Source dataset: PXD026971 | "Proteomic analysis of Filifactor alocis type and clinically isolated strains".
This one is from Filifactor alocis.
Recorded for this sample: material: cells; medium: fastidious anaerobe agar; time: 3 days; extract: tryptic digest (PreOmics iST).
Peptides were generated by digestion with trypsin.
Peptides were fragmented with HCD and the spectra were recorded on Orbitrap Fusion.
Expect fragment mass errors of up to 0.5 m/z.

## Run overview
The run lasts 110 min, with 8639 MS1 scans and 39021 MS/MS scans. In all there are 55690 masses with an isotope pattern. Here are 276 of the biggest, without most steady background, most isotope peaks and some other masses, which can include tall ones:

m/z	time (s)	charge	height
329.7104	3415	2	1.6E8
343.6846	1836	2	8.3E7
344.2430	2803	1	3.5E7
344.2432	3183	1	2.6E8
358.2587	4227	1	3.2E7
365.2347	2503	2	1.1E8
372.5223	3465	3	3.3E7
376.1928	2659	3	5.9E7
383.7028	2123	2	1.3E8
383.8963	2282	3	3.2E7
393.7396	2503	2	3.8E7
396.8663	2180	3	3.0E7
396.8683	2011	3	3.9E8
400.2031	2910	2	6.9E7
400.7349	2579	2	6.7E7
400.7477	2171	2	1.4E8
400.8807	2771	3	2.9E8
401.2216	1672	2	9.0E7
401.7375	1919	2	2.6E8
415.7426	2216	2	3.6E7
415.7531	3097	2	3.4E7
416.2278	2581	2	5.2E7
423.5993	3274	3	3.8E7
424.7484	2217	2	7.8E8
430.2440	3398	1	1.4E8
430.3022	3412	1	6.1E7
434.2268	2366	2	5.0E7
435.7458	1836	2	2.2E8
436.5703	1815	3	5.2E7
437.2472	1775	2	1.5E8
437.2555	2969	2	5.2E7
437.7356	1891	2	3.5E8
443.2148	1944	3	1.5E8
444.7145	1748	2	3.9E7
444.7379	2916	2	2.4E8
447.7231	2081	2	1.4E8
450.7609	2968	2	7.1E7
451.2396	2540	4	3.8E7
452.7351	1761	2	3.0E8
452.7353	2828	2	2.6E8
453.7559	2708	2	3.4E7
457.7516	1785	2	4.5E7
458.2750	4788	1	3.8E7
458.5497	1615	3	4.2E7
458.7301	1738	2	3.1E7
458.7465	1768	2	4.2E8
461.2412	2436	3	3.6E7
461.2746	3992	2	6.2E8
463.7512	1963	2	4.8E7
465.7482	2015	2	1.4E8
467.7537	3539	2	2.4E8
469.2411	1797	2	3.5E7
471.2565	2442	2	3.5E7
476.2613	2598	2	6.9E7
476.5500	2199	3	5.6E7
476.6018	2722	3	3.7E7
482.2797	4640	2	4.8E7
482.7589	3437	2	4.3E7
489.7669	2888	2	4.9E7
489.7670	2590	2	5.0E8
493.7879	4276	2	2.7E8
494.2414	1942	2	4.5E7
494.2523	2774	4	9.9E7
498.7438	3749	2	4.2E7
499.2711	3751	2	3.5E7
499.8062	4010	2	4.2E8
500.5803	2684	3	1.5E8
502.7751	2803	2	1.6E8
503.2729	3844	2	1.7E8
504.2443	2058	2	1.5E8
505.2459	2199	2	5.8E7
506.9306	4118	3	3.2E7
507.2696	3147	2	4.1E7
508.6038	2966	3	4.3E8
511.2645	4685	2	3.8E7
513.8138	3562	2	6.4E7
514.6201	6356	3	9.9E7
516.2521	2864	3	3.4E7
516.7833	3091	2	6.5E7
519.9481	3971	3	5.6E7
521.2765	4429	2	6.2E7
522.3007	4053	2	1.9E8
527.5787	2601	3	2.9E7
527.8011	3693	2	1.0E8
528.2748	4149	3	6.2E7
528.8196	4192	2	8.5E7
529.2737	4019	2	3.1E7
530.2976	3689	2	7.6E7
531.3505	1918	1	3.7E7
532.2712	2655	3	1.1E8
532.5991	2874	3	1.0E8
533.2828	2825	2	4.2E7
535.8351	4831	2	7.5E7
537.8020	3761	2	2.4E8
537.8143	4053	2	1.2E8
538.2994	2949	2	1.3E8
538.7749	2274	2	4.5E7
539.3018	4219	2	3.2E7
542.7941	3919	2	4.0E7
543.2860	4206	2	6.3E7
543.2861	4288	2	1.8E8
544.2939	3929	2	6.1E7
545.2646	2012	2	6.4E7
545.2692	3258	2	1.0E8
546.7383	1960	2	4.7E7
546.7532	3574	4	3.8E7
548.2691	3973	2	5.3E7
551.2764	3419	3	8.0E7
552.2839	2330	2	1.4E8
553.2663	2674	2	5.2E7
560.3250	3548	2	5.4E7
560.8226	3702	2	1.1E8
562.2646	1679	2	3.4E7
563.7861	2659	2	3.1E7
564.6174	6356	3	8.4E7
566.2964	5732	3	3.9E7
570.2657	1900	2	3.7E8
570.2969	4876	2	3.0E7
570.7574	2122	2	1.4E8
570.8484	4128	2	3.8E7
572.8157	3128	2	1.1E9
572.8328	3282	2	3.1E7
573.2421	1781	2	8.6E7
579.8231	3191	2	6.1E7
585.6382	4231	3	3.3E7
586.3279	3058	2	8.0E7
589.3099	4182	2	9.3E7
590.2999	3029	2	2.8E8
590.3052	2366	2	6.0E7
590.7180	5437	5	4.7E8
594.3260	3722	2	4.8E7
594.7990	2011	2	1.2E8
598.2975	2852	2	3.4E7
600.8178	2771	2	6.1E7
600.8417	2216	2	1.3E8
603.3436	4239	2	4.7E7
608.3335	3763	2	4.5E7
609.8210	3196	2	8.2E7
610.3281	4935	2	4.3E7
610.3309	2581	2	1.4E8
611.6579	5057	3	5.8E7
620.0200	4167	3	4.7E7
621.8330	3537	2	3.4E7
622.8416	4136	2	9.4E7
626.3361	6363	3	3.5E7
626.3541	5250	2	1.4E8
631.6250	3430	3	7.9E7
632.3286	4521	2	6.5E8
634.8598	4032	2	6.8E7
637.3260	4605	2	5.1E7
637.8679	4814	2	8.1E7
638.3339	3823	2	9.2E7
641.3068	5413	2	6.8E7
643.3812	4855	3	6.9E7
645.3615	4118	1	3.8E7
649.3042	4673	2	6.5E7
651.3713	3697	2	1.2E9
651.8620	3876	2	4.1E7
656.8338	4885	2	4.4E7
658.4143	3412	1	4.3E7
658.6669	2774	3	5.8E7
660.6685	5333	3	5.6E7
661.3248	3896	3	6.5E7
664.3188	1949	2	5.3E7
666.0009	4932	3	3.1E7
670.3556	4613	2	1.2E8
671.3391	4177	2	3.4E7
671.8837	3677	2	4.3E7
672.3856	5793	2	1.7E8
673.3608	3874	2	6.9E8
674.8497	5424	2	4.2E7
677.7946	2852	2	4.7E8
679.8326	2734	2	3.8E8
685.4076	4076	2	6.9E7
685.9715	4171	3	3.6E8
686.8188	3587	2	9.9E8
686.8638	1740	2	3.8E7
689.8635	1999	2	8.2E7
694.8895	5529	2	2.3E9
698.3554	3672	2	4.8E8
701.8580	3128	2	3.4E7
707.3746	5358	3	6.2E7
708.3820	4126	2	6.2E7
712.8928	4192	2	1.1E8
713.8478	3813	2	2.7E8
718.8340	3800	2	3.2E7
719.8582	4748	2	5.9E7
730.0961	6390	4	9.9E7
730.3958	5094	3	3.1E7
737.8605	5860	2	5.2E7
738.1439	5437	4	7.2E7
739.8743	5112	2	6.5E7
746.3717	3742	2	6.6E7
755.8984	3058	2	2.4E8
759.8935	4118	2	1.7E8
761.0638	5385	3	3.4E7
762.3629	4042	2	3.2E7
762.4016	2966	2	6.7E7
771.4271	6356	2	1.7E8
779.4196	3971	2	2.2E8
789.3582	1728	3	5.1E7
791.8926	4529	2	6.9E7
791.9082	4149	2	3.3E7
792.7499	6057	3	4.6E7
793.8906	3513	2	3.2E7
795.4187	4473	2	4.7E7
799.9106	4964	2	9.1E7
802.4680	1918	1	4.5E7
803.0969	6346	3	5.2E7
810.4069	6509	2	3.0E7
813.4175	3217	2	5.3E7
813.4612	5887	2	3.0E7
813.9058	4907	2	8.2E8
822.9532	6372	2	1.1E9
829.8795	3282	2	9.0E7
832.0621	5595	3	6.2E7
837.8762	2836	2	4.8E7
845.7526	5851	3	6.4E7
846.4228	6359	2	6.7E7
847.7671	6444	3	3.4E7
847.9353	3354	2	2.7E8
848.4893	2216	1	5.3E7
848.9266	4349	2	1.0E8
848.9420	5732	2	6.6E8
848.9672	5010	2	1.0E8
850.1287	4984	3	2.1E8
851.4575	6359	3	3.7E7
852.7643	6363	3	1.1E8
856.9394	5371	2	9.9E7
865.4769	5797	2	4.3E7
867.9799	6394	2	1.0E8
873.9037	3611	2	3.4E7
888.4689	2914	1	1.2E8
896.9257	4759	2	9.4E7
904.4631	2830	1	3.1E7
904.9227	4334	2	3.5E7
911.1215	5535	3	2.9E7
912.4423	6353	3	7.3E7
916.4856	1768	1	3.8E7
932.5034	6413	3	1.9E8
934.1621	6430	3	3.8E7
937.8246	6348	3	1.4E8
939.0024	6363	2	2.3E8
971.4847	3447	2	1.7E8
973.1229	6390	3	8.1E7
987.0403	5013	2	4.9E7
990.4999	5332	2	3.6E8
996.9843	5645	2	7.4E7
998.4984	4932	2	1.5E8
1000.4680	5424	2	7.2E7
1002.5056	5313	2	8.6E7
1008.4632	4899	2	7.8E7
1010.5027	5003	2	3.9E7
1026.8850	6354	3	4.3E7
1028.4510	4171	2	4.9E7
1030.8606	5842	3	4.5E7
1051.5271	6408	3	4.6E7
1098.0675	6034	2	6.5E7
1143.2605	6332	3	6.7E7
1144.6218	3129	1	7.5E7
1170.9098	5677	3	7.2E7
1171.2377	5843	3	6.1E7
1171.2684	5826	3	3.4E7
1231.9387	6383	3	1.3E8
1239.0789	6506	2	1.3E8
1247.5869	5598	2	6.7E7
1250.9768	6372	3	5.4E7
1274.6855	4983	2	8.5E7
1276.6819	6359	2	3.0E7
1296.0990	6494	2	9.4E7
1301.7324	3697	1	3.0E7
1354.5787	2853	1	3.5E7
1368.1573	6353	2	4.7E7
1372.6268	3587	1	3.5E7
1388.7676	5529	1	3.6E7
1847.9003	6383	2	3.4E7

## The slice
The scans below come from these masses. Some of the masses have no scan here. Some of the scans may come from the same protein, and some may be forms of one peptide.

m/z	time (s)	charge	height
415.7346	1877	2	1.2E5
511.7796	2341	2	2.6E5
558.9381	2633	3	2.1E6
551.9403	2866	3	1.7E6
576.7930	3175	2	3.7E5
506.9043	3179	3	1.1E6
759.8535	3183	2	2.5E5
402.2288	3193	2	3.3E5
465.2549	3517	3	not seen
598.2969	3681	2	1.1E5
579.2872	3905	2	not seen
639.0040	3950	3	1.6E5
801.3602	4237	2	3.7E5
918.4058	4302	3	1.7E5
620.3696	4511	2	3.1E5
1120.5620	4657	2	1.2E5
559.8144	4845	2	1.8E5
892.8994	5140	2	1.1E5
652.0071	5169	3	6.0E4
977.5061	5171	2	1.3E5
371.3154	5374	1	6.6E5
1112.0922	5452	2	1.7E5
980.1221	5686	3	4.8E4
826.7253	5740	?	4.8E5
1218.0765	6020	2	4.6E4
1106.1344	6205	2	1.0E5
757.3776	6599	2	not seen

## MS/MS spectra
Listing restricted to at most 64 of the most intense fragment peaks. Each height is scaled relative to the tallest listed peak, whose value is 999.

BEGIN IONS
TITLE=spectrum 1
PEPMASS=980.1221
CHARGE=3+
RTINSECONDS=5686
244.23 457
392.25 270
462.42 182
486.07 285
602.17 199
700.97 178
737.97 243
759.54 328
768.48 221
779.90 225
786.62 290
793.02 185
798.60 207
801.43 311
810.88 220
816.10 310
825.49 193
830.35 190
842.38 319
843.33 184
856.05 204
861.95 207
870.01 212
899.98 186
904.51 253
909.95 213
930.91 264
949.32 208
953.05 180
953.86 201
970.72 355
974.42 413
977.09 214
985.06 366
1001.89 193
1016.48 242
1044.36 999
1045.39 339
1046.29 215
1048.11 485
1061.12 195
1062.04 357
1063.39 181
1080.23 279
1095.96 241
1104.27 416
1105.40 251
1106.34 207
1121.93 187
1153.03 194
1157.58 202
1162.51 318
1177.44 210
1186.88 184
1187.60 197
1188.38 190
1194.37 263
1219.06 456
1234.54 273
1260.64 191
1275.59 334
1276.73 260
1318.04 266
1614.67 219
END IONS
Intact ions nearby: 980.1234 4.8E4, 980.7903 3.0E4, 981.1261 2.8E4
Best candidate: LGDSENDIM(ox)EGTIFDKLPDEWIC(cam)PK, probability 90%
Source protein: Rubredoxin (HMPREF0389_01462, D6GTM4)
Annotated peaks: y8 = 1044.36, y17++ = 1048.11, y2 = 244.23, y20++ = 1219.06, y18++ = 1104.27, y8 isotope = 1045.39, y19++ = 1162.51, y15++ = 909.95, b11 = 1177.44, y9 = 1157.58, y11++ = 700.97

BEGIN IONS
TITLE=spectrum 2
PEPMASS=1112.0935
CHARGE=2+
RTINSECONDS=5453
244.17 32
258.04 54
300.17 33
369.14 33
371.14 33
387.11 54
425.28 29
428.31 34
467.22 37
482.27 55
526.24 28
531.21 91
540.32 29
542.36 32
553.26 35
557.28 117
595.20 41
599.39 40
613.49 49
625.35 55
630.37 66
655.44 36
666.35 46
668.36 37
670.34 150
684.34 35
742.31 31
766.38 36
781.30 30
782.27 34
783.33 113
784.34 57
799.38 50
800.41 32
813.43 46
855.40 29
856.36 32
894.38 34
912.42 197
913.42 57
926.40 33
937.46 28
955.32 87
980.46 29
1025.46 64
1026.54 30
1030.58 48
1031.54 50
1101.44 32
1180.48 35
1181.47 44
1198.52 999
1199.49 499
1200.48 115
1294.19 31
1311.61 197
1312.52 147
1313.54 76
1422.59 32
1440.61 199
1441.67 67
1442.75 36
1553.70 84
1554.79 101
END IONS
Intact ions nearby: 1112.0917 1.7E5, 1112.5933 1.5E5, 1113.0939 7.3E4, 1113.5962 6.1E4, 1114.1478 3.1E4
Best candidate: AVEQELLELPAGTLEVGETPK, probability 99%
Source protein: Nudix-type nucleoside diphosphatase, YffH/AdpP family (HMPREF0389_00507, D6GSE9)
Annotated peaks: y12 = 1198.52, y12 isotope = 1199.49, y14 = 1440.61, y13 = 1311.61, b8 = 912.42, b6 = 670.34, y13 isotope = 1312.52, b5 = 557.28, b7 = 783.33, y15 isotope = 1554.79, y5 = 531.21, y9-H2O = 955.32, y15 = 1553.70, y14 isotope = 1441.67, y6 = 630.37, b9 = 1025.46, b7 isotope = 784.34, b8 isotope = 913.42, y10 = 1030.58, y12-NH3 = 1181.47, b7-NH3 = 766.38, y12-H2O = 1180.48, b8-H2O = 894.38, b3 = 300.17, y14-H2O = 1422.59, y2 = 244.17, y11 = 1101.44, y7-NH3 = 742.31, b9 isotope = 1026.54, y8-NH3 = 855.40

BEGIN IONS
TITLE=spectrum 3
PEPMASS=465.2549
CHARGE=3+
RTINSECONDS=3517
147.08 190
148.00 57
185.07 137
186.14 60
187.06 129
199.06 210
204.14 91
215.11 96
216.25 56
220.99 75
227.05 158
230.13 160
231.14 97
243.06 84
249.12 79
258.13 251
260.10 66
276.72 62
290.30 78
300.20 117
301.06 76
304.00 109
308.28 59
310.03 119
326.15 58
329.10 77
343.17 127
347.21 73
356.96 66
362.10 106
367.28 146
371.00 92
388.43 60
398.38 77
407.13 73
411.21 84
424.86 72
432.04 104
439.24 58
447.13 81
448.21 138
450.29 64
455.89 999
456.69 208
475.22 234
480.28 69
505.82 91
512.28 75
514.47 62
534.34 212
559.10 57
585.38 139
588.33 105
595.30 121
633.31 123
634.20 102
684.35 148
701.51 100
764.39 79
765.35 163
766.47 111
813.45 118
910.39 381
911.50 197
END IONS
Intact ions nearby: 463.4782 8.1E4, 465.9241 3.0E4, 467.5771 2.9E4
Best candidate: AGEIIPEVHAVMK, probability 99%
Source protein: DNA ligase (ligA, D6GSC4)
Annotated peaks: y8++ = 455.89, y8 = 910.39, b3 = 258.13, y8 isotope = 911.50, y1 = 147.08, a3 = 230.13, y6 = 684.35, y5 = 585.38, y4 = 448.21, a4 or y6++ = 343.17, y11++ = 633.31, y7 = 813.45, y9++ = 512.28, y7++ = 407.13, y2-H2O = 260.10

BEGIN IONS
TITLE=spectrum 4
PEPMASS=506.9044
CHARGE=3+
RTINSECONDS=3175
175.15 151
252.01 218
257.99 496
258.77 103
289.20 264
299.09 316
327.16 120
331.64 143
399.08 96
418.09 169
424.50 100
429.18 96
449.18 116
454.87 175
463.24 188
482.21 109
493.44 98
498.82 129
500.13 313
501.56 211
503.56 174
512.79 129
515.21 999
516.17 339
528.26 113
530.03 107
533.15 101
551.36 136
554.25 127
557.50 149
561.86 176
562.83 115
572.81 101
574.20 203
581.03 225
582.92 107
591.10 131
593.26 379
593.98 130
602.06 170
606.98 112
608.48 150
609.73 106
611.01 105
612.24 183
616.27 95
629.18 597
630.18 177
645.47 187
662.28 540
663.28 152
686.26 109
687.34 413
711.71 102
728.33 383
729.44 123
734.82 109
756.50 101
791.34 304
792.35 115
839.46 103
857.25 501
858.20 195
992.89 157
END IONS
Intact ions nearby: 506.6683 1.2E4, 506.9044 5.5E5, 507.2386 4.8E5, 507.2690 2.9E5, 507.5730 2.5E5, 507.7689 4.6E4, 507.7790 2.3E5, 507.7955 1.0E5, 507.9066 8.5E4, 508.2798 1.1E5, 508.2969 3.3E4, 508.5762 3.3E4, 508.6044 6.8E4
Best candidate: HNFTEVEFPENR, probability 99%
Source protein: Rubredoxin (HMPREF0389_01462, D6GTM4)
Annotated peaks: y4 = 515.21, b5 = 629.18, y5 = 662.28, b7 = 857.25, y4++ = 257.99, b6 = 728.33, y4 isotope = 516.17, b4 = 500.13, y6 = 791.34, y2 = 289.20, b2 = 252.01, b7 isotope = 858.20, b5-NH3 = 612.24, b5 isotope = 630.18, y3 = 418.09, y5 isotope = 663.28, y1 = 175.15, y5++ = 331.64, b9++ = 551.36, b6 isotope = 729.44, y6 isotope = 792.35, b4-H2O = 482.21, b7++ = 429.18, b3 = 399.08, b10++ = 616.27

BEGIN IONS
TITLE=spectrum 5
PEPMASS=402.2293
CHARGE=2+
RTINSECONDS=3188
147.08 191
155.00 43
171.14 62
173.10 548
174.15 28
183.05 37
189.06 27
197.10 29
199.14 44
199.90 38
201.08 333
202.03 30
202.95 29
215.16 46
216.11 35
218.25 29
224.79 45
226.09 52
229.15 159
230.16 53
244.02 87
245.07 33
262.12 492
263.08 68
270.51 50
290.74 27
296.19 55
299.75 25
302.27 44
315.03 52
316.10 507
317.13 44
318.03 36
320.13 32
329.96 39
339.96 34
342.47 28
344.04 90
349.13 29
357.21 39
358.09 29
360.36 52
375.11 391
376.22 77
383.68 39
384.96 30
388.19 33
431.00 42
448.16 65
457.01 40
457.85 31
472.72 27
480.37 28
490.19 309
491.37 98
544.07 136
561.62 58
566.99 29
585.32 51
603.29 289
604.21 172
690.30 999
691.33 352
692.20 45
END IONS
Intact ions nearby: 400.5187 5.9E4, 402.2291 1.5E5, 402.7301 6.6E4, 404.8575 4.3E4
Best candidate: ISLDLDK, probability 50%; alternatively LSIDLDK, probability 50%
Source protein: PF08974 domain protein (HMPREF0389_01042, D6GQR7)
Annotated peaks (first sequence): y6 = 690.30, a2 = 173.10, y2 = 262.12, y3 = 375.11, y6 isotope = 691.33, b2 = 201.08, y4 = 490.19, y5 = 603.29, y1 = 147.08, y4 isotope = 491.37, y2-H2O = 244.02, y3 isotope = 376.22, b3-H2O = 296.19, y5-H2O = 585.32, y3-H2O = 357.21, b2-H2O = 183.05

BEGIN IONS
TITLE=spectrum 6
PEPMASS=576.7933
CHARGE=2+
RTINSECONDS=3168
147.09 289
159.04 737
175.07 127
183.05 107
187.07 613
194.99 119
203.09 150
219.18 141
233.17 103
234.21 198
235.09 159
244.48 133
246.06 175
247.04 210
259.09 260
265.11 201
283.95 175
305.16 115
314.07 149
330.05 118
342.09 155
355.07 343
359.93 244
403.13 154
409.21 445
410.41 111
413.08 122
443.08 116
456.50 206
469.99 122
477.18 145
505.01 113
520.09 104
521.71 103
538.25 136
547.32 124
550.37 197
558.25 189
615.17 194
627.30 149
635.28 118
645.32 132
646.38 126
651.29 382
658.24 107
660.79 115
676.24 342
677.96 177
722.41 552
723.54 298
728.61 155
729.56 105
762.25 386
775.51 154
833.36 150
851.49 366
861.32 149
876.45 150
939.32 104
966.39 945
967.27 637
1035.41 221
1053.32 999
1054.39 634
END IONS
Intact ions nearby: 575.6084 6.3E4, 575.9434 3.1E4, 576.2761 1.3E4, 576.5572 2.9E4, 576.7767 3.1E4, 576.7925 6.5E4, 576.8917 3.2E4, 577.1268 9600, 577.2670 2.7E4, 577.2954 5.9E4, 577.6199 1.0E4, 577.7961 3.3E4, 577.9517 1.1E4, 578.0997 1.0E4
Best candidate: VSDEALEYVK, probability 99%
Source protein: Uncharacterized protein (HMPREF0389_01141, D6GSQ4)
Annotated peaks: y9 = 1053.32, y8 = 966.39, a2 = 159.04, y8 isotope = 967.27, y9 isotope = 1054.39, b2 = 187.07, y6 = 722.41, y3 = 409.21, y5 = 651.29, y7 = 851.49, y6 isotope = 723.54, y1 = 147.09, b6 = 615.17, y2 = 246.06, b3-H2O = 283.95, a4 = 403.13, y7-H2O = 833.36, y4 = 538.25, b4-H2O = 413.08, y3 isotope = 410.41

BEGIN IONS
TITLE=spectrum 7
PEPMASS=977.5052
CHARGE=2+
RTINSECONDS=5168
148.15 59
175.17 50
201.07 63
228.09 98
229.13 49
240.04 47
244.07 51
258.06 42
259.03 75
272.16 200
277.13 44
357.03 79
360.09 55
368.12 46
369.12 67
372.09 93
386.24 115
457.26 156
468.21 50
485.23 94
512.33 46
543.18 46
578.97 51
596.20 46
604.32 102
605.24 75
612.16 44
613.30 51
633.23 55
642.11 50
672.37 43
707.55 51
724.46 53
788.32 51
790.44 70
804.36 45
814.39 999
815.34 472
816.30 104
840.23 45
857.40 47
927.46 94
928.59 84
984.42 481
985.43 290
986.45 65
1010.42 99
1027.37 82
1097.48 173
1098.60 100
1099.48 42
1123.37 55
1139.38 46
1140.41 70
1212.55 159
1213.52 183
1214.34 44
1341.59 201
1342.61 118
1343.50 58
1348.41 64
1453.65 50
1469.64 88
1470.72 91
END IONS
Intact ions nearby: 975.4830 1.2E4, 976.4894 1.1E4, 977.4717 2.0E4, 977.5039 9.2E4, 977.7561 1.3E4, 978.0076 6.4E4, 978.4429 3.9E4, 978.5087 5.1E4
Best candidate: LNEQQEDLGLPLFANPR, probability 99%
Source protein: DNA ligase (ligA, D6GSC4)
Annotated peaks: y7 = 814.39, y9 = 984.42, y7 isotope = 815.34, y9 isotope = 985.43, y12 = 1341.59, y2 = 272.16, y10 = 1097.48, y11 = 1212.55, y4 = 457.26, y12 isotope = 1342.61, y3 = 386.24, y5 = 604.32, y10 isotope = 1098.60, b9-NH3 = 1010.42, b2 = 228.09, b4 = 485.23, y8 = 927.46, y13 isotope = 1470.72, y13 = 1469.64, b9 = 1027.37, b3 = 357.03, b10 = 1140.41, y3-NH3 = 369.12, b10-NH3 = 1123.37, b5 = 613.30, b4-NH3 = 468.21, y1 = 175.17, b7 = 857.40, b5-NH3 = 596.20, y3-H2O = 368.12, b7-NH3 = 840.23

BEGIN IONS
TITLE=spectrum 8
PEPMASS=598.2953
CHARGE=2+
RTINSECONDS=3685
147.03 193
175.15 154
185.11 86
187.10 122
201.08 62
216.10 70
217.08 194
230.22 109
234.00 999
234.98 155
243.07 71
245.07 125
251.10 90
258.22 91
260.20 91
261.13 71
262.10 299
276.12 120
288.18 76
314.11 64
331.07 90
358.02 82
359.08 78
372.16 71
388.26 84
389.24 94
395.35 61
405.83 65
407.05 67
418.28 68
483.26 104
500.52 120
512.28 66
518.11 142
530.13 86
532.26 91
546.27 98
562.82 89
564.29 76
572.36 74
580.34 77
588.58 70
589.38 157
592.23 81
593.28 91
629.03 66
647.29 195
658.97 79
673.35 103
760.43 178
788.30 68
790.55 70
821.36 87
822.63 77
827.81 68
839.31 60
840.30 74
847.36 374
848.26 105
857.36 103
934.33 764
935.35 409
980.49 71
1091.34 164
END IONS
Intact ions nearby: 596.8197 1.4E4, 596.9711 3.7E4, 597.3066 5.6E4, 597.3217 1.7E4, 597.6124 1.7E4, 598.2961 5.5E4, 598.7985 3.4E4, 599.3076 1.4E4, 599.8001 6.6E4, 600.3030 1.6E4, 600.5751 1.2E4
Best candidate: NFSSLEELEK, probability 99%
Source protein: DNA ligase (ligA, D6GSC4)
Annotated peaks: a2 = 234.00, y8 = 934.33, y8 isotope = 935.35, y7 = 847.36, b2 = 262.10, y5 = 647.29, y1 = 147.03, y6 = 760.43, parent-H2O++ = 589.38, y4 = 518.11, b2-NH3 = 245.07, y2 = 276.12, y7 isotope = 848.26, y3 = 389.24, b5-NH3 or y9-H2O++ = 532.26, b3-H2O = 331.07, y3-NH3 = 372.16, b4-H2O = 418.28

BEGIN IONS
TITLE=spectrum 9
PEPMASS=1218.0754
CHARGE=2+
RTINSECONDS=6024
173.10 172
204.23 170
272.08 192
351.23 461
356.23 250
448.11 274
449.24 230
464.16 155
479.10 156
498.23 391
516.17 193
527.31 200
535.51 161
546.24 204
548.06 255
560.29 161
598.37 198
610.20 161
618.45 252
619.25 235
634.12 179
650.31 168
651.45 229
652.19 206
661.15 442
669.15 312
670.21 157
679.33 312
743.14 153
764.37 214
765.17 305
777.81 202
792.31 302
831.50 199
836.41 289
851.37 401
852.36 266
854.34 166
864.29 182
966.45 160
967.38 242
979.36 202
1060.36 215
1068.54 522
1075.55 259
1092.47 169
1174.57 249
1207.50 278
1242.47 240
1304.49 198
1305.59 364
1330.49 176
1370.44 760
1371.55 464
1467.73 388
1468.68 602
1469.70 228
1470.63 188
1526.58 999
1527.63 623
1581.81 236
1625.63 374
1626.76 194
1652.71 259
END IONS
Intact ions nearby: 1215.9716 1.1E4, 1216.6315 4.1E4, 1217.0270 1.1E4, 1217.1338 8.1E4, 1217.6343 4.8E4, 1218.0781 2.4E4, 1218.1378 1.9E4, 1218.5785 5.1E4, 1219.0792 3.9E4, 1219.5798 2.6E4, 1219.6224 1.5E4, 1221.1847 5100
Best candidate: SIADEYMVGVYDIQSNDAIFGK, probability 99%
Source protein: Uncharacterized protein (HMPREF0389_01141, D6GSQ4)
Annotated peaks: y14 = 1526.58, y12 = 1370.44, y14 isotope = 1527.63, y12 isotope = 1371.55, y3 = 351.23, b6-H2O = 661.15, y8 = 851.37, b5-H2O = 498.23, y15 = 1625.63, b6 = 679.33, b7-H2O = 792.31, y11 = 1207.50, y8 isotope = 852.36, y10-NH3 = 1075.55, y21++ = 1174.57, y7 = 764.37, y9 = 979.36, y15 isotope = 1626.76, b5 = 516.17, b3 = 272.08, a2 = 173.10, y2 = 204.23, y10 = 1092.47, y6 = 650.31, b9 = 966.45, y4 = 464.16

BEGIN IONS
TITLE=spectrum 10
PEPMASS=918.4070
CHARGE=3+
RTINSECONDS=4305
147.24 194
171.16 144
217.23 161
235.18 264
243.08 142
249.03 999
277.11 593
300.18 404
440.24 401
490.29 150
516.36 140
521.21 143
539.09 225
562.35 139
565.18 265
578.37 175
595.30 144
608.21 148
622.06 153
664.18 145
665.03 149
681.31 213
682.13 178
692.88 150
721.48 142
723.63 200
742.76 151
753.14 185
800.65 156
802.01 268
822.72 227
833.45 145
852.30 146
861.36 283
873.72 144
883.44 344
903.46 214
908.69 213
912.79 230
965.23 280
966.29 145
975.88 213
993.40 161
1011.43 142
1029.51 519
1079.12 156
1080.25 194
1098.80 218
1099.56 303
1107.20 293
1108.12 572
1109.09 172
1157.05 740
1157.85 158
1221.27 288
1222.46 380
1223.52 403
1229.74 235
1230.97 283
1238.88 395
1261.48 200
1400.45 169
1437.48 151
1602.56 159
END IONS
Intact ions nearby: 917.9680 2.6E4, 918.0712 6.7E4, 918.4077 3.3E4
Best candidate: no peptide assigned

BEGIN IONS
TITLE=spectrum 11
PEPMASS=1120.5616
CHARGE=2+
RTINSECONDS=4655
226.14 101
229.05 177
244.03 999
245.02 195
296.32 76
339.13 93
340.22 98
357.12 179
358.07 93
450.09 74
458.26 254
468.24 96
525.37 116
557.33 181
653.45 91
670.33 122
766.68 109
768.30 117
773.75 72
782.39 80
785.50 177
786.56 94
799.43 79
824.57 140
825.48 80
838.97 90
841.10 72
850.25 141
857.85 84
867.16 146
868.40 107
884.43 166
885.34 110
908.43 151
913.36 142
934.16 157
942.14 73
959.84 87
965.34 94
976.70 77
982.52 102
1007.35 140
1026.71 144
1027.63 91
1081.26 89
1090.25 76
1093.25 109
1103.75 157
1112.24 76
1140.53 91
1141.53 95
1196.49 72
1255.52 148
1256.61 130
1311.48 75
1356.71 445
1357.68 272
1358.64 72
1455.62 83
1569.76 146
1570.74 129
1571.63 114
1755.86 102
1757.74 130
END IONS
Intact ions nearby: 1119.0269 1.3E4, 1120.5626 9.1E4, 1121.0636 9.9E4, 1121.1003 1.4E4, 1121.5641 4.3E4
Best candidate: GNGQQGENVTDNLNEIVTIPK, probability 99%
Source protein: DNA ligase (ligA, D6GSC4)
Annotated peaks: y2 = 244.03, y12 = 1356.71, y12 isotope = 1357.68, y4 = 458.26, y5 = 557.33, b4 or y3 = 357.12, b3 = 229.05, y14++ or b8 = 785.50, b9 = 884.43, y11 = 1255.52, y14 = 1569.76, b9-NH3 = 867.16, y9 = 1026.71, y8 = 913.36, y15++ = 850.25, y11 isotope = 1256.61, y6 = 670.33, b8-NH3 = 768.30, b6-NH3 = 525.37, b9 isotope = 885.34, y16 = 1755.86, y2-H2O = 226.14, b4-NH3 or y3-NH3 = 340.22, b5-NH3 = 468.24, b4-H2O or y3-H2O = 339.13, y6-NH3 or b7-H2O = 653.45, y9 isotope = 1027.63, y10 = 1140.53, y13 = 1455.62, y7-NH3 = 782.39, y7 = 799.43, b12-H2O = 1196.49, y15-H2O++ = 841.10

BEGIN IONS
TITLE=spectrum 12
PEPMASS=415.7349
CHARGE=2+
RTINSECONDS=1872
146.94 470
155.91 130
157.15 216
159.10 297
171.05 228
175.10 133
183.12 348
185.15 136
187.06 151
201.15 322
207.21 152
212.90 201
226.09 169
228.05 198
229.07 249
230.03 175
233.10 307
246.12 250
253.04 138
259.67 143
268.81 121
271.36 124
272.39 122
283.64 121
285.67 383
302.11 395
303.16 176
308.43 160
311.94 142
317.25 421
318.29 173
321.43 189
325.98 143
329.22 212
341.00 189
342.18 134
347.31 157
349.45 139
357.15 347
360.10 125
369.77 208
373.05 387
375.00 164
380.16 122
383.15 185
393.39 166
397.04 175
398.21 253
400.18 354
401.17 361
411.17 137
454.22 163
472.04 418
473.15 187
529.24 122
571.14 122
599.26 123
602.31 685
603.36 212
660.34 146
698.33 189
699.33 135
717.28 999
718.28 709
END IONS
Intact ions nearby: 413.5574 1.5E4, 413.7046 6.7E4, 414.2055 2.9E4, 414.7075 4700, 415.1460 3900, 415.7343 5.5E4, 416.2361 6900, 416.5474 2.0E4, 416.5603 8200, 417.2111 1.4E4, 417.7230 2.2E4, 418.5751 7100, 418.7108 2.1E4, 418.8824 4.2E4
Best candidate: IDGEVAVK, probability 65%; alternatively anything else, probability 35%
Source protein: DNA ligase (ligA, D6GSC4), if the peptide is right
Annotated peaks: y7 = 717.28, y6 = 602.31, y1 = 146.94, y3 = 317.25, y6++ = 302.11, a2 = 201.15, y2 = 246.12, b2 = 229.07, y6 isotope = 603.36

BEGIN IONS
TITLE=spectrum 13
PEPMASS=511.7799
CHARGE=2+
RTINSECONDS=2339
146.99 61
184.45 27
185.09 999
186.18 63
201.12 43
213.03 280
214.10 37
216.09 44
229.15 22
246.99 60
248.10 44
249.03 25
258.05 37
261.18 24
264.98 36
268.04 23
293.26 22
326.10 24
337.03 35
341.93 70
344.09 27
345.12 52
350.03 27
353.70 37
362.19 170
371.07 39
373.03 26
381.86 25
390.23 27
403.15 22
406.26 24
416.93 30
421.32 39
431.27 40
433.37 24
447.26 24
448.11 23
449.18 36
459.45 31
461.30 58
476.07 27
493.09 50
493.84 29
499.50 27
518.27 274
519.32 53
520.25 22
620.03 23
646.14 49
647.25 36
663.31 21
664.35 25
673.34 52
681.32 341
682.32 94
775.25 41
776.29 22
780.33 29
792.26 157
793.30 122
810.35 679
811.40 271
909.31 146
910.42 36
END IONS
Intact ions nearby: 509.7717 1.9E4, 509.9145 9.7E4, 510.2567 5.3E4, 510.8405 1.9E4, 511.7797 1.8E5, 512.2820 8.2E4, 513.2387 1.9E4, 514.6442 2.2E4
Best candidate: LVEYGVNTK, probability 99%
Source protein: DNA ligase (ligA, D6GSC4)
Annotated peaks: a2 = 185.09, y7 = 810.35, y6 = 681.32, b2 = 213.03, y5 = 518.27, y7 isotope = 811.40, y3 = 362.19, y7-H2O = 792.26, y8 = 909.31, y6 isotope = 682.32, y1 = 146.99, y4 = 461.30, y5 isotope = 519.32, y3-NH3 = 345.12, b7 = 775.25, y8 isotope = 910.42, y3-H2O = 344.09, y6-NH3 = 664.35, b7 isotope = 776.29, y6-H2O = 663.31

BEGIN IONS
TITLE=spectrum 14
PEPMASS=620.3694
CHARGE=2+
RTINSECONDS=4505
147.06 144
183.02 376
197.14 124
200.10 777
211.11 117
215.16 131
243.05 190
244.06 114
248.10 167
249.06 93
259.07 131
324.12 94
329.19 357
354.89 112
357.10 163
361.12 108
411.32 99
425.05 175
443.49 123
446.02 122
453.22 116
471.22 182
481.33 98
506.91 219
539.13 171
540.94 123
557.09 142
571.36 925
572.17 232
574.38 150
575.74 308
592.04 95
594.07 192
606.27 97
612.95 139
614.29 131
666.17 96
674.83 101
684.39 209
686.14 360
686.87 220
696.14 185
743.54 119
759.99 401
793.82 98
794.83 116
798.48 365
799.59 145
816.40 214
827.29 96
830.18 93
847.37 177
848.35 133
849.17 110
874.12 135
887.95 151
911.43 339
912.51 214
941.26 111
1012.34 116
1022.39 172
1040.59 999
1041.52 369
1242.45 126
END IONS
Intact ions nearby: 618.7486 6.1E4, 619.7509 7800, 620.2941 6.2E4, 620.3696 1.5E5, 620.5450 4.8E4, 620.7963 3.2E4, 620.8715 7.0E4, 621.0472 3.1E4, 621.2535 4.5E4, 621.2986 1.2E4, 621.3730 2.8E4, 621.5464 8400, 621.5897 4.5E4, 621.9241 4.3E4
Best candidate: AQELNIPILTK, probability 99%
Source protein: DNA ligase (ligA, D6GSC4)
Annotated peaks: y9 = 1040.59, y5 = 571.36, b2 = 200.10, b2-NH3 = 183.02, y9 isotope = 1041.52, y7 = 798.48, b3 = 329.19, y8 = 911.43, y5 isotope = 572.17, y8 isotope = 912.51, y6 = 684.39, b5-NH3 = 539.13, y2 = 248.10, y7 isotope = 799.59, y1 = 147.06, y3 = 361.12

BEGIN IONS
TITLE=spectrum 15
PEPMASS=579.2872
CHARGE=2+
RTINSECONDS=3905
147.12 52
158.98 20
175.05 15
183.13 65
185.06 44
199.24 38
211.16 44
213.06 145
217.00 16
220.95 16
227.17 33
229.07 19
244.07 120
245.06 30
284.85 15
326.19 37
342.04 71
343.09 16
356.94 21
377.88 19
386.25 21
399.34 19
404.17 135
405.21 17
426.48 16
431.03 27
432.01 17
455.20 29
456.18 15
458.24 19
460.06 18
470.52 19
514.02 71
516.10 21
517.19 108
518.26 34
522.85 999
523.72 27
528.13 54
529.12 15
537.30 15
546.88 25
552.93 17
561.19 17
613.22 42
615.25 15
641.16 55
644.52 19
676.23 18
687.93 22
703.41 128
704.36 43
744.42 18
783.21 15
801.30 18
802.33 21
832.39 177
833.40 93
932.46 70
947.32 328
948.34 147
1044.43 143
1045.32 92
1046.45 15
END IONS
Best candidate: LPDEWIC(cam)PK, probability 99%
Source protein: Rubredoxin (HMPREF0389_01462, D6GTM4)
Annotated peaks: y8++ = 522.85, y7 = 947.32, y6 = 832.39, y7 isotope = 948.34, y8 = 1044.43, y3 = 404.17, y5 = 703.41, y2 = 244.07, y4 = 517.19, y6 isotope = 833.40, y8 isotope = 1045.32, a2 = 183.13, b5 = 641.16, y1 = 147.12, b2 = 211.16, y5 isotope = 704.36, a5 = 613.22, b3 = 326.19, y4 isotope = 518.26, y2-NH3 = 227.17, b4 = 455.20, y3-H2O = 386.25, y3 isotope = 405.21

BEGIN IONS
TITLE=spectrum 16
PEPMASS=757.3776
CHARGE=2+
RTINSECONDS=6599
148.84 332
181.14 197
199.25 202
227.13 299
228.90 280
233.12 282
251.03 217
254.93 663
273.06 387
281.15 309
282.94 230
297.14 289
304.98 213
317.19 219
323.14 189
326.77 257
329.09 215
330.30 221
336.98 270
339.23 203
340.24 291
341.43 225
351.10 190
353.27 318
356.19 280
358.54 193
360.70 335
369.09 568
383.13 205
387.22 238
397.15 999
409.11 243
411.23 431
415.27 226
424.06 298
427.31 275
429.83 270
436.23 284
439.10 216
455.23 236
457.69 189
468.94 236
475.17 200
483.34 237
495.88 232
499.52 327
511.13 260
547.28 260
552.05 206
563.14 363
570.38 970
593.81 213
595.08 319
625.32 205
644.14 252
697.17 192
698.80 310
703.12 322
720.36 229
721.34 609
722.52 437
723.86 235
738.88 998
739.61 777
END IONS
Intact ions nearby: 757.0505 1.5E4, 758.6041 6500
Best candidate: unknown

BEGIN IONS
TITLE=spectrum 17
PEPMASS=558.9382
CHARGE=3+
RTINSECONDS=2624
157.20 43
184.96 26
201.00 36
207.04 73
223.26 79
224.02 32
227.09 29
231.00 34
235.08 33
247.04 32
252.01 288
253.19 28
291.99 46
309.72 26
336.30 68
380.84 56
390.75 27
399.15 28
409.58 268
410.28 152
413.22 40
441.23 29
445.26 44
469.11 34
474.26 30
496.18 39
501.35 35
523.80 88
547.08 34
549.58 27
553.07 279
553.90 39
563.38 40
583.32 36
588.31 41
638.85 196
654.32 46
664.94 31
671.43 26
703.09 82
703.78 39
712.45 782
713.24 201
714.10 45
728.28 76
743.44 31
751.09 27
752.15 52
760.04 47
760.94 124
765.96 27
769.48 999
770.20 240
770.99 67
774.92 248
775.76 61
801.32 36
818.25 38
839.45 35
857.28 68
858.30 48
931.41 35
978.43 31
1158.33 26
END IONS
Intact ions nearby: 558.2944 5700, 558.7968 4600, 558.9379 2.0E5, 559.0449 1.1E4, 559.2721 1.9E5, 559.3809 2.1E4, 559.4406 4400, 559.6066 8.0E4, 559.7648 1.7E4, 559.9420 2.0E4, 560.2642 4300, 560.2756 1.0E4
Relative to scan 4, the neutral mass is about 156.10 Da heavier. The peaks in common include scan 4's b2, b3, b6 and b7. Shifted by that mass, divided by the ion's charge: scan 4's y2 to 445.26 (y3 here), y4 to 671.43 (y5 here), y5 to 818.25 (y6 here), y5++ to 409.58 (y6++ here).
Best candidate: HNFTEVEFPENRR, probability 99%
Source protein: Rubredoxin (HMPREF0389_01462, D6GTM4)
Annotated peaks: y12++ = 769.48, y11++ = 712.45, b2 = 252.01, parent-H2O+++ = 553.07, y6++ = 409.58, y10++ = 638.85, y8++ = 523.80, b6 = 728.28, b7 = 857.28, b7 isotope = 858.30, y3 = 445.26, y9++ = 588.31, y6 = 818.25, b2-NH3 = 235.08, y7++ = 474.26, b3 = 399.15, y5 = 671.43

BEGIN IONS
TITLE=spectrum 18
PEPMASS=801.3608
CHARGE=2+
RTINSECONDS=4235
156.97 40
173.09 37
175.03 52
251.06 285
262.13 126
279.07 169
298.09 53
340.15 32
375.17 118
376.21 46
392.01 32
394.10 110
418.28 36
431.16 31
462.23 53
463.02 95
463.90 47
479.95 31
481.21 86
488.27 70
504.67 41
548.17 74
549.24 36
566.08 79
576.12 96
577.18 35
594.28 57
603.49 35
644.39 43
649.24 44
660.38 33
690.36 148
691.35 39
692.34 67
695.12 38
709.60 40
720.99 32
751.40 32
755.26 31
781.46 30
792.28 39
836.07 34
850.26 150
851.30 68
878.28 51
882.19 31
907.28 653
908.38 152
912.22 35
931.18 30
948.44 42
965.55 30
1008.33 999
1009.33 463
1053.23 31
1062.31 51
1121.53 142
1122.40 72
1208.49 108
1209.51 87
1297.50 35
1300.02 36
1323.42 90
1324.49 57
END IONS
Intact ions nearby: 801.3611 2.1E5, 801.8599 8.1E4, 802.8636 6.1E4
Best candidate: DYDSLTGC(cam)SDIISR, probability 99%
Source protein: Uncharacterized protein (HMPREF0389_01141, D6GSQ4)
Annotated peaks: y9 = 1008.33, y8 = 907.28, y9 isotope = 1009.33, a2 = 251.06, b2 = 279.07, y8 isotope = 908.38, y7 = 850.26, y6 = 690.36, y10 = 1121.53, y2 = 262.13, y3 = 375.17, b3 = 394.10, y11 = 1208.49, b5-H2O = 576.12, b4-H2O = 463.02, y12 or b12-NH3 = 1323.42, y11 isotope = 1209.51, b4 = 481.21, y10 isotope = 1122.40, y4 = 488.27, y7 isotope = 851.30, b5 = 594.28, y1 = 175.03, y9++ = 504.67, y1-H2O = 156.97, y6 isotope = 691.35, parent-H2O++ = 792.28, b6 = 695.12, b8 = 912.22

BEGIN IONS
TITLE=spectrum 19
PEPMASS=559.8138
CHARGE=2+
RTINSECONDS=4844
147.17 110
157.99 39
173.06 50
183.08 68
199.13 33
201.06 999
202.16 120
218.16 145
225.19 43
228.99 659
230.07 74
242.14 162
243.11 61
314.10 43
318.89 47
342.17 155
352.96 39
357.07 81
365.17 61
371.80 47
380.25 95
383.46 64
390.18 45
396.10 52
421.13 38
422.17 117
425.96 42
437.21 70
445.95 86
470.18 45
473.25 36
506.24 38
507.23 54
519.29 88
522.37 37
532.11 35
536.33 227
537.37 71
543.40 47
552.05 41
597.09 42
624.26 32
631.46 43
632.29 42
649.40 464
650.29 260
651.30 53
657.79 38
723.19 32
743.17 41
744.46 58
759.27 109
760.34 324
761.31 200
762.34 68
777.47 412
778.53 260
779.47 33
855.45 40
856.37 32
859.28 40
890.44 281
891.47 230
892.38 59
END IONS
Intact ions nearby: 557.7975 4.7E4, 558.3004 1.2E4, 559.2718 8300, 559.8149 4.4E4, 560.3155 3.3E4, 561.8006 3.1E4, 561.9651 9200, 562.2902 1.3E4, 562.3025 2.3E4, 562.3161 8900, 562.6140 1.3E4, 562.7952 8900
Best candidate: DLLQLNGFAK, probability 99%
Source protein: DNA ligase (ligA, D6GSC4)
Annotated peaks: a2 = 201.06, b2 = 228.99, y6 = 649.40, y7 = 777.47, y8 = 890.44, y7 isotope = 778.53, y6 isotope = 650.29, y5 = 536.33, b3 = 342.17, y2 = 218.16, y4 = 422.17, y1 = 147.17, y5-NH3 = 519.29, y8++ = 445.95, y5 isotope = 537.37, y3 = 365.17, b4 = 470.18

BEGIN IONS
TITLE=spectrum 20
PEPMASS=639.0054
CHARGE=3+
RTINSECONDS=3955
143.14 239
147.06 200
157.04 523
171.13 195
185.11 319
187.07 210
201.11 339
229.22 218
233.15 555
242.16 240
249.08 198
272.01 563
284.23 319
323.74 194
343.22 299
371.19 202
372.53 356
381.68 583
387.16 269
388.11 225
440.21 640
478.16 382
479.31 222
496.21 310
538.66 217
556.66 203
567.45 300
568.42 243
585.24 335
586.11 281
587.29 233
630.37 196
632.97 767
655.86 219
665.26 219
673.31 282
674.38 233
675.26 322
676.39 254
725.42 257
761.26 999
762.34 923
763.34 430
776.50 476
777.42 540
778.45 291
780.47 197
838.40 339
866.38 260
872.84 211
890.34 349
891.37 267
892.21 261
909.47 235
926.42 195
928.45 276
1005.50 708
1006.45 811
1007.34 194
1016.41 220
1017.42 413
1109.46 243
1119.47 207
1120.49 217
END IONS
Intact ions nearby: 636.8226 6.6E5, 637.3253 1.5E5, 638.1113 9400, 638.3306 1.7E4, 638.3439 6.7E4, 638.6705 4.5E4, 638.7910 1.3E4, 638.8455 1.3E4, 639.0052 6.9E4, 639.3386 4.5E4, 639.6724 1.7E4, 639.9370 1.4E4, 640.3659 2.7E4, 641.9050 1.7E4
Best candidate: unidentified

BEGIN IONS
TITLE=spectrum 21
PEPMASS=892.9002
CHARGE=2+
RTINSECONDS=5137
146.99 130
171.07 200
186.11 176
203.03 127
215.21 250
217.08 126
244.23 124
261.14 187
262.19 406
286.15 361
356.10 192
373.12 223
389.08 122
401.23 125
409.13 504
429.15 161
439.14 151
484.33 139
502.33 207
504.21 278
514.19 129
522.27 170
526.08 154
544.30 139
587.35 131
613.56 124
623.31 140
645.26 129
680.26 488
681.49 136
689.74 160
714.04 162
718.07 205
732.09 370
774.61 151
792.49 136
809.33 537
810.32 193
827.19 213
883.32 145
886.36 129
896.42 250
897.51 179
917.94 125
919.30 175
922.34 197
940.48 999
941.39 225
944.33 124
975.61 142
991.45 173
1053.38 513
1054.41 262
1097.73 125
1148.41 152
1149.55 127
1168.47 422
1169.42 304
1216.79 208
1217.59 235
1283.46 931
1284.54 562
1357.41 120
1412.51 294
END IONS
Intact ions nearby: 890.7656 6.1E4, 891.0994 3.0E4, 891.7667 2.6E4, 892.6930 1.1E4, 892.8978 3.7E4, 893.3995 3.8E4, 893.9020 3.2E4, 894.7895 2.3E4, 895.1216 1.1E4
Best candidate: LGDSEN(deam)DIMEGTIFDK, probability 95%
Source protein: Rubredoxin (HMPREF0389_01462, D6GTM4)
Annotated peaks: y8 = 940.48, y11 = 1283.46, y11 isotope = 1284.54, y7 = 809.33, y9 = 1053.38, y3 = 409.13, y6 = 680.26, y10 = 1168.47, y2 = 262.19, b7 = 732.09, b3 = 286.15, y10 isotope = 1169.42, y12 = 1412.51, y4-H2O = 504.21, y9 isotope = 1054.41, y8 isotope = 941.39, b4 = 373.12, b5 = 502.33, b2 = 171.07, y8-H2O = 922.34, y7 isotope = 810.32, y4 = 522.27, b7-H2O = 714.04, y5 = 623.31, b5-H2O = 484.33, y1 = 146.99

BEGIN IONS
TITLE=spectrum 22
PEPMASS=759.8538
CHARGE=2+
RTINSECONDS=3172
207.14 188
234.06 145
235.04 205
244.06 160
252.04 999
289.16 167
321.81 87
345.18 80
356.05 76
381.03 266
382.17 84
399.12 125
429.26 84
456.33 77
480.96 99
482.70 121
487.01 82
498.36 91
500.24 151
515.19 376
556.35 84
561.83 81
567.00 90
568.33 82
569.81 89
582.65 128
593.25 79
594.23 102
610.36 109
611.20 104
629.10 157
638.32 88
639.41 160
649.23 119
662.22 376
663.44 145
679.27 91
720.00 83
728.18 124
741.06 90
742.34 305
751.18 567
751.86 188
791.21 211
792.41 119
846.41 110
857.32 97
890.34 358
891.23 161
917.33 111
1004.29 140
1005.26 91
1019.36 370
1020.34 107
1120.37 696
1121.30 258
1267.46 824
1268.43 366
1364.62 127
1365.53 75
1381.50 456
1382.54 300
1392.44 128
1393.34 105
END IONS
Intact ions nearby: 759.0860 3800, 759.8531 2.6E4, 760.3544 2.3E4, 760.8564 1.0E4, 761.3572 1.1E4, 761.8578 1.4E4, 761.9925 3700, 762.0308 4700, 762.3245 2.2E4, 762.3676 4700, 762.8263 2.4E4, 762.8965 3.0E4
The same neutral mass as scan 4, at another charge and at about the same time. Recurring here: that scan's b5, b6, b7, b7++, y2, y4, y5 and y6.
Best candidate: HNFTEVEFPENR, probability 99%
Source protein: Rubredoxin (HMPREF0389_01462, D6GTM4)
Annotated peaks: b2 = 252.04, y10 = 1267.46, y9 = 1120.37, parent-H2O++ = 751.18, y11 = 1381.50, y5 = 662.22, y4 = 515.19, y8 = 1019.36, y10 isotope = 1268.43, y7 = 890.34, y11 isotope = 1382.54, b3-H2O = 381.03, y9 isotope = 1121.30, y6 = 791.21, b2-NH3 = 235.04, y2 = 289.16, y7 isotope = 891.23, b5 = 629.10, b4 = 500.24, b2-H2O = 234.06, b8 = 1004.29, b3 = 399.12, b6 = 728.18, y6 isotope = 792.41, y8 isotope = 1020.34, b7 = 857.32, b8 isotope = 1005.26, b7++ = 429.26, b3-H2O isotope = 382.17

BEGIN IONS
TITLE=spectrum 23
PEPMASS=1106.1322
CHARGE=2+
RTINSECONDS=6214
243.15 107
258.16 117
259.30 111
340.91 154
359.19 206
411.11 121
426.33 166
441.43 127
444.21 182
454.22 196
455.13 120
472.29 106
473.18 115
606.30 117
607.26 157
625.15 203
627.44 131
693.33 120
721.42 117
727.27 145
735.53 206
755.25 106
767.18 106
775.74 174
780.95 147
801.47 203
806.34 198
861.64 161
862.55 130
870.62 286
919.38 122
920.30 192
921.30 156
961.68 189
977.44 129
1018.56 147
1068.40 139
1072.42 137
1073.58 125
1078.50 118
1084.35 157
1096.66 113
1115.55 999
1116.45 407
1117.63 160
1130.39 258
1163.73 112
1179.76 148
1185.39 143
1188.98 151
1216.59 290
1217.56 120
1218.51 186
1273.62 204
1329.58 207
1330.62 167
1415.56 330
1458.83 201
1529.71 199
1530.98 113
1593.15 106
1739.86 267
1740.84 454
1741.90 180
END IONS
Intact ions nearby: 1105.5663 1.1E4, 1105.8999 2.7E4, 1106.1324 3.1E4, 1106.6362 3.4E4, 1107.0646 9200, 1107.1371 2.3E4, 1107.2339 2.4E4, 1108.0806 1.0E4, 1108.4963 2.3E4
Best candidate: TGVLTPIAELTPVLISGSTVSR, probability 99%
Source protein: DNA ligase (ligA, D6GSC4)
Annotated peaks: y11 = 1115.55, y11 isotope = 1116.45, y12 = 1216.59, y17++ = 870.62, y17 = 1739.86, y13 = 1329.58, y14 = 1458.83, y15 = 1529.71, y8 = 806.34, b5-H2O = 454.22, a5 or y4-H2O = 444.21, y13 isotope = 1330.62, y10 = 1018.56, b10-H2O = 977.44, y9 = 919.38, y12 isotope = 1217.56, y7 = 693.33, b11-H2O = 1078.50, y6 = 606.30, b3 = 258.16, b11 = 1096.66, b5 = 472.29

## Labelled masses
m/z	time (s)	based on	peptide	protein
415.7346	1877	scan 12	IDGEVAVK (uncertain)	ligA, if the peptide is right
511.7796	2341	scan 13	LVEYGVNTK	ligA
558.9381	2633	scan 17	HNFTEVEFPENRR	Rubredoxin (D6GTM4)
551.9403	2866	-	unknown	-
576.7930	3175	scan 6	VSDEALEYVK	Uncharacterized protein (D6GSQ4)
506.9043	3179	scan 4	HNFTEVEFPENR	Rubredoxin (D6GTM4)
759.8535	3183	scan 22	HNFTEVEFPENR	Rubredoxin (D6GTM4)
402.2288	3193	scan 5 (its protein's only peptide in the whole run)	ISLDLDK (I or L uncertain)	PF08974 domain protein (D6GQR7) (rests on one peptide)
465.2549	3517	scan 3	AGEIIPEVHAVMK	ligA
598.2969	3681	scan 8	NFSSLEELEK	ligA
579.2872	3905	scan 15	LPDEWIC(cam)PK	Rubredoxin (D6GTM4)
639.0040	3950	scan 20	unknown	-
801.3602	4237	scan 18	DYDSLTGC(cam)SDIISR	Uncharacterized protein (D6GSQ4)
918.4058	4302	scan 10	unknown	-
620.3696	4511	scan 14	AQELNIPILTK	ligA
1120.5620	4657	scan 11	GNGQQGENVTDNLNEIVTIPK	ligA
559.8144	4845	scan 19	DLLQLNGFAK	ligA
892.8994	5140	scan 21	LGDSEN(deam)DIMEGTIFDK	Rubredoxin (D6GTM4)
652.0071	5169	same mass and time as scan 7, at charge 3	LNEQQEDLGLPLFANPR	ligA
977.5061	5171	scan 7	LNEQQEDLGLPLFANPR	ligA
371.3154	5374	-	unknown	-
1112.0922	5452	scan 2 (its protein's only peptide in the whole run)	AVEQELLELPAGTLEVGETPK	Nudix-type nucleoside diphosphatase, YffH/AdpP family (D6GSE9) (rests on one peptide)
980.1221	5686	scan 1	LGDSENDIM(ox)EGTIFDKLPDEWIC(cam)PK	Rubredoxin (D6GTM4)
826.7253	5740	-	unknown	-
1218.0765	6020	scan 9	SIADEYMVGVYDIQSNDAIFGK	Uncharacterized protein (D6GSQ4)
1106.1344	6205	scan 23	TGVLTPIAELTPVLISGSTVSR	ligA
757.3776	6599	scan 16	unknown	-

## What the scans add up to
- Scans 1, 4, 15, 17, 21 and 22: 5 peptides of Rubredoxin (HMPREF0389_01462, D6GTM4). These scans cover residues 601-625 and 631-643 of its 643 residues.
- Scans 3, 7, 8, 11, 13, 14, 19 and 23: 8 peptides of DNA ligase (ligA, D6GSC4). These scans cover residues 133-153, 177-193, 333-354, 379-391, 479-488, 529-538, 574-582 and 649-659 of its 668 residues. Scan 12 may belong here too.
- Scans 6, 9 and 18: 3 peptides of Uncharacterized protein (HMPREF0389_01141, D6GSQ4). These scans cover residues 35-48 and 99-130 of its 261 residues.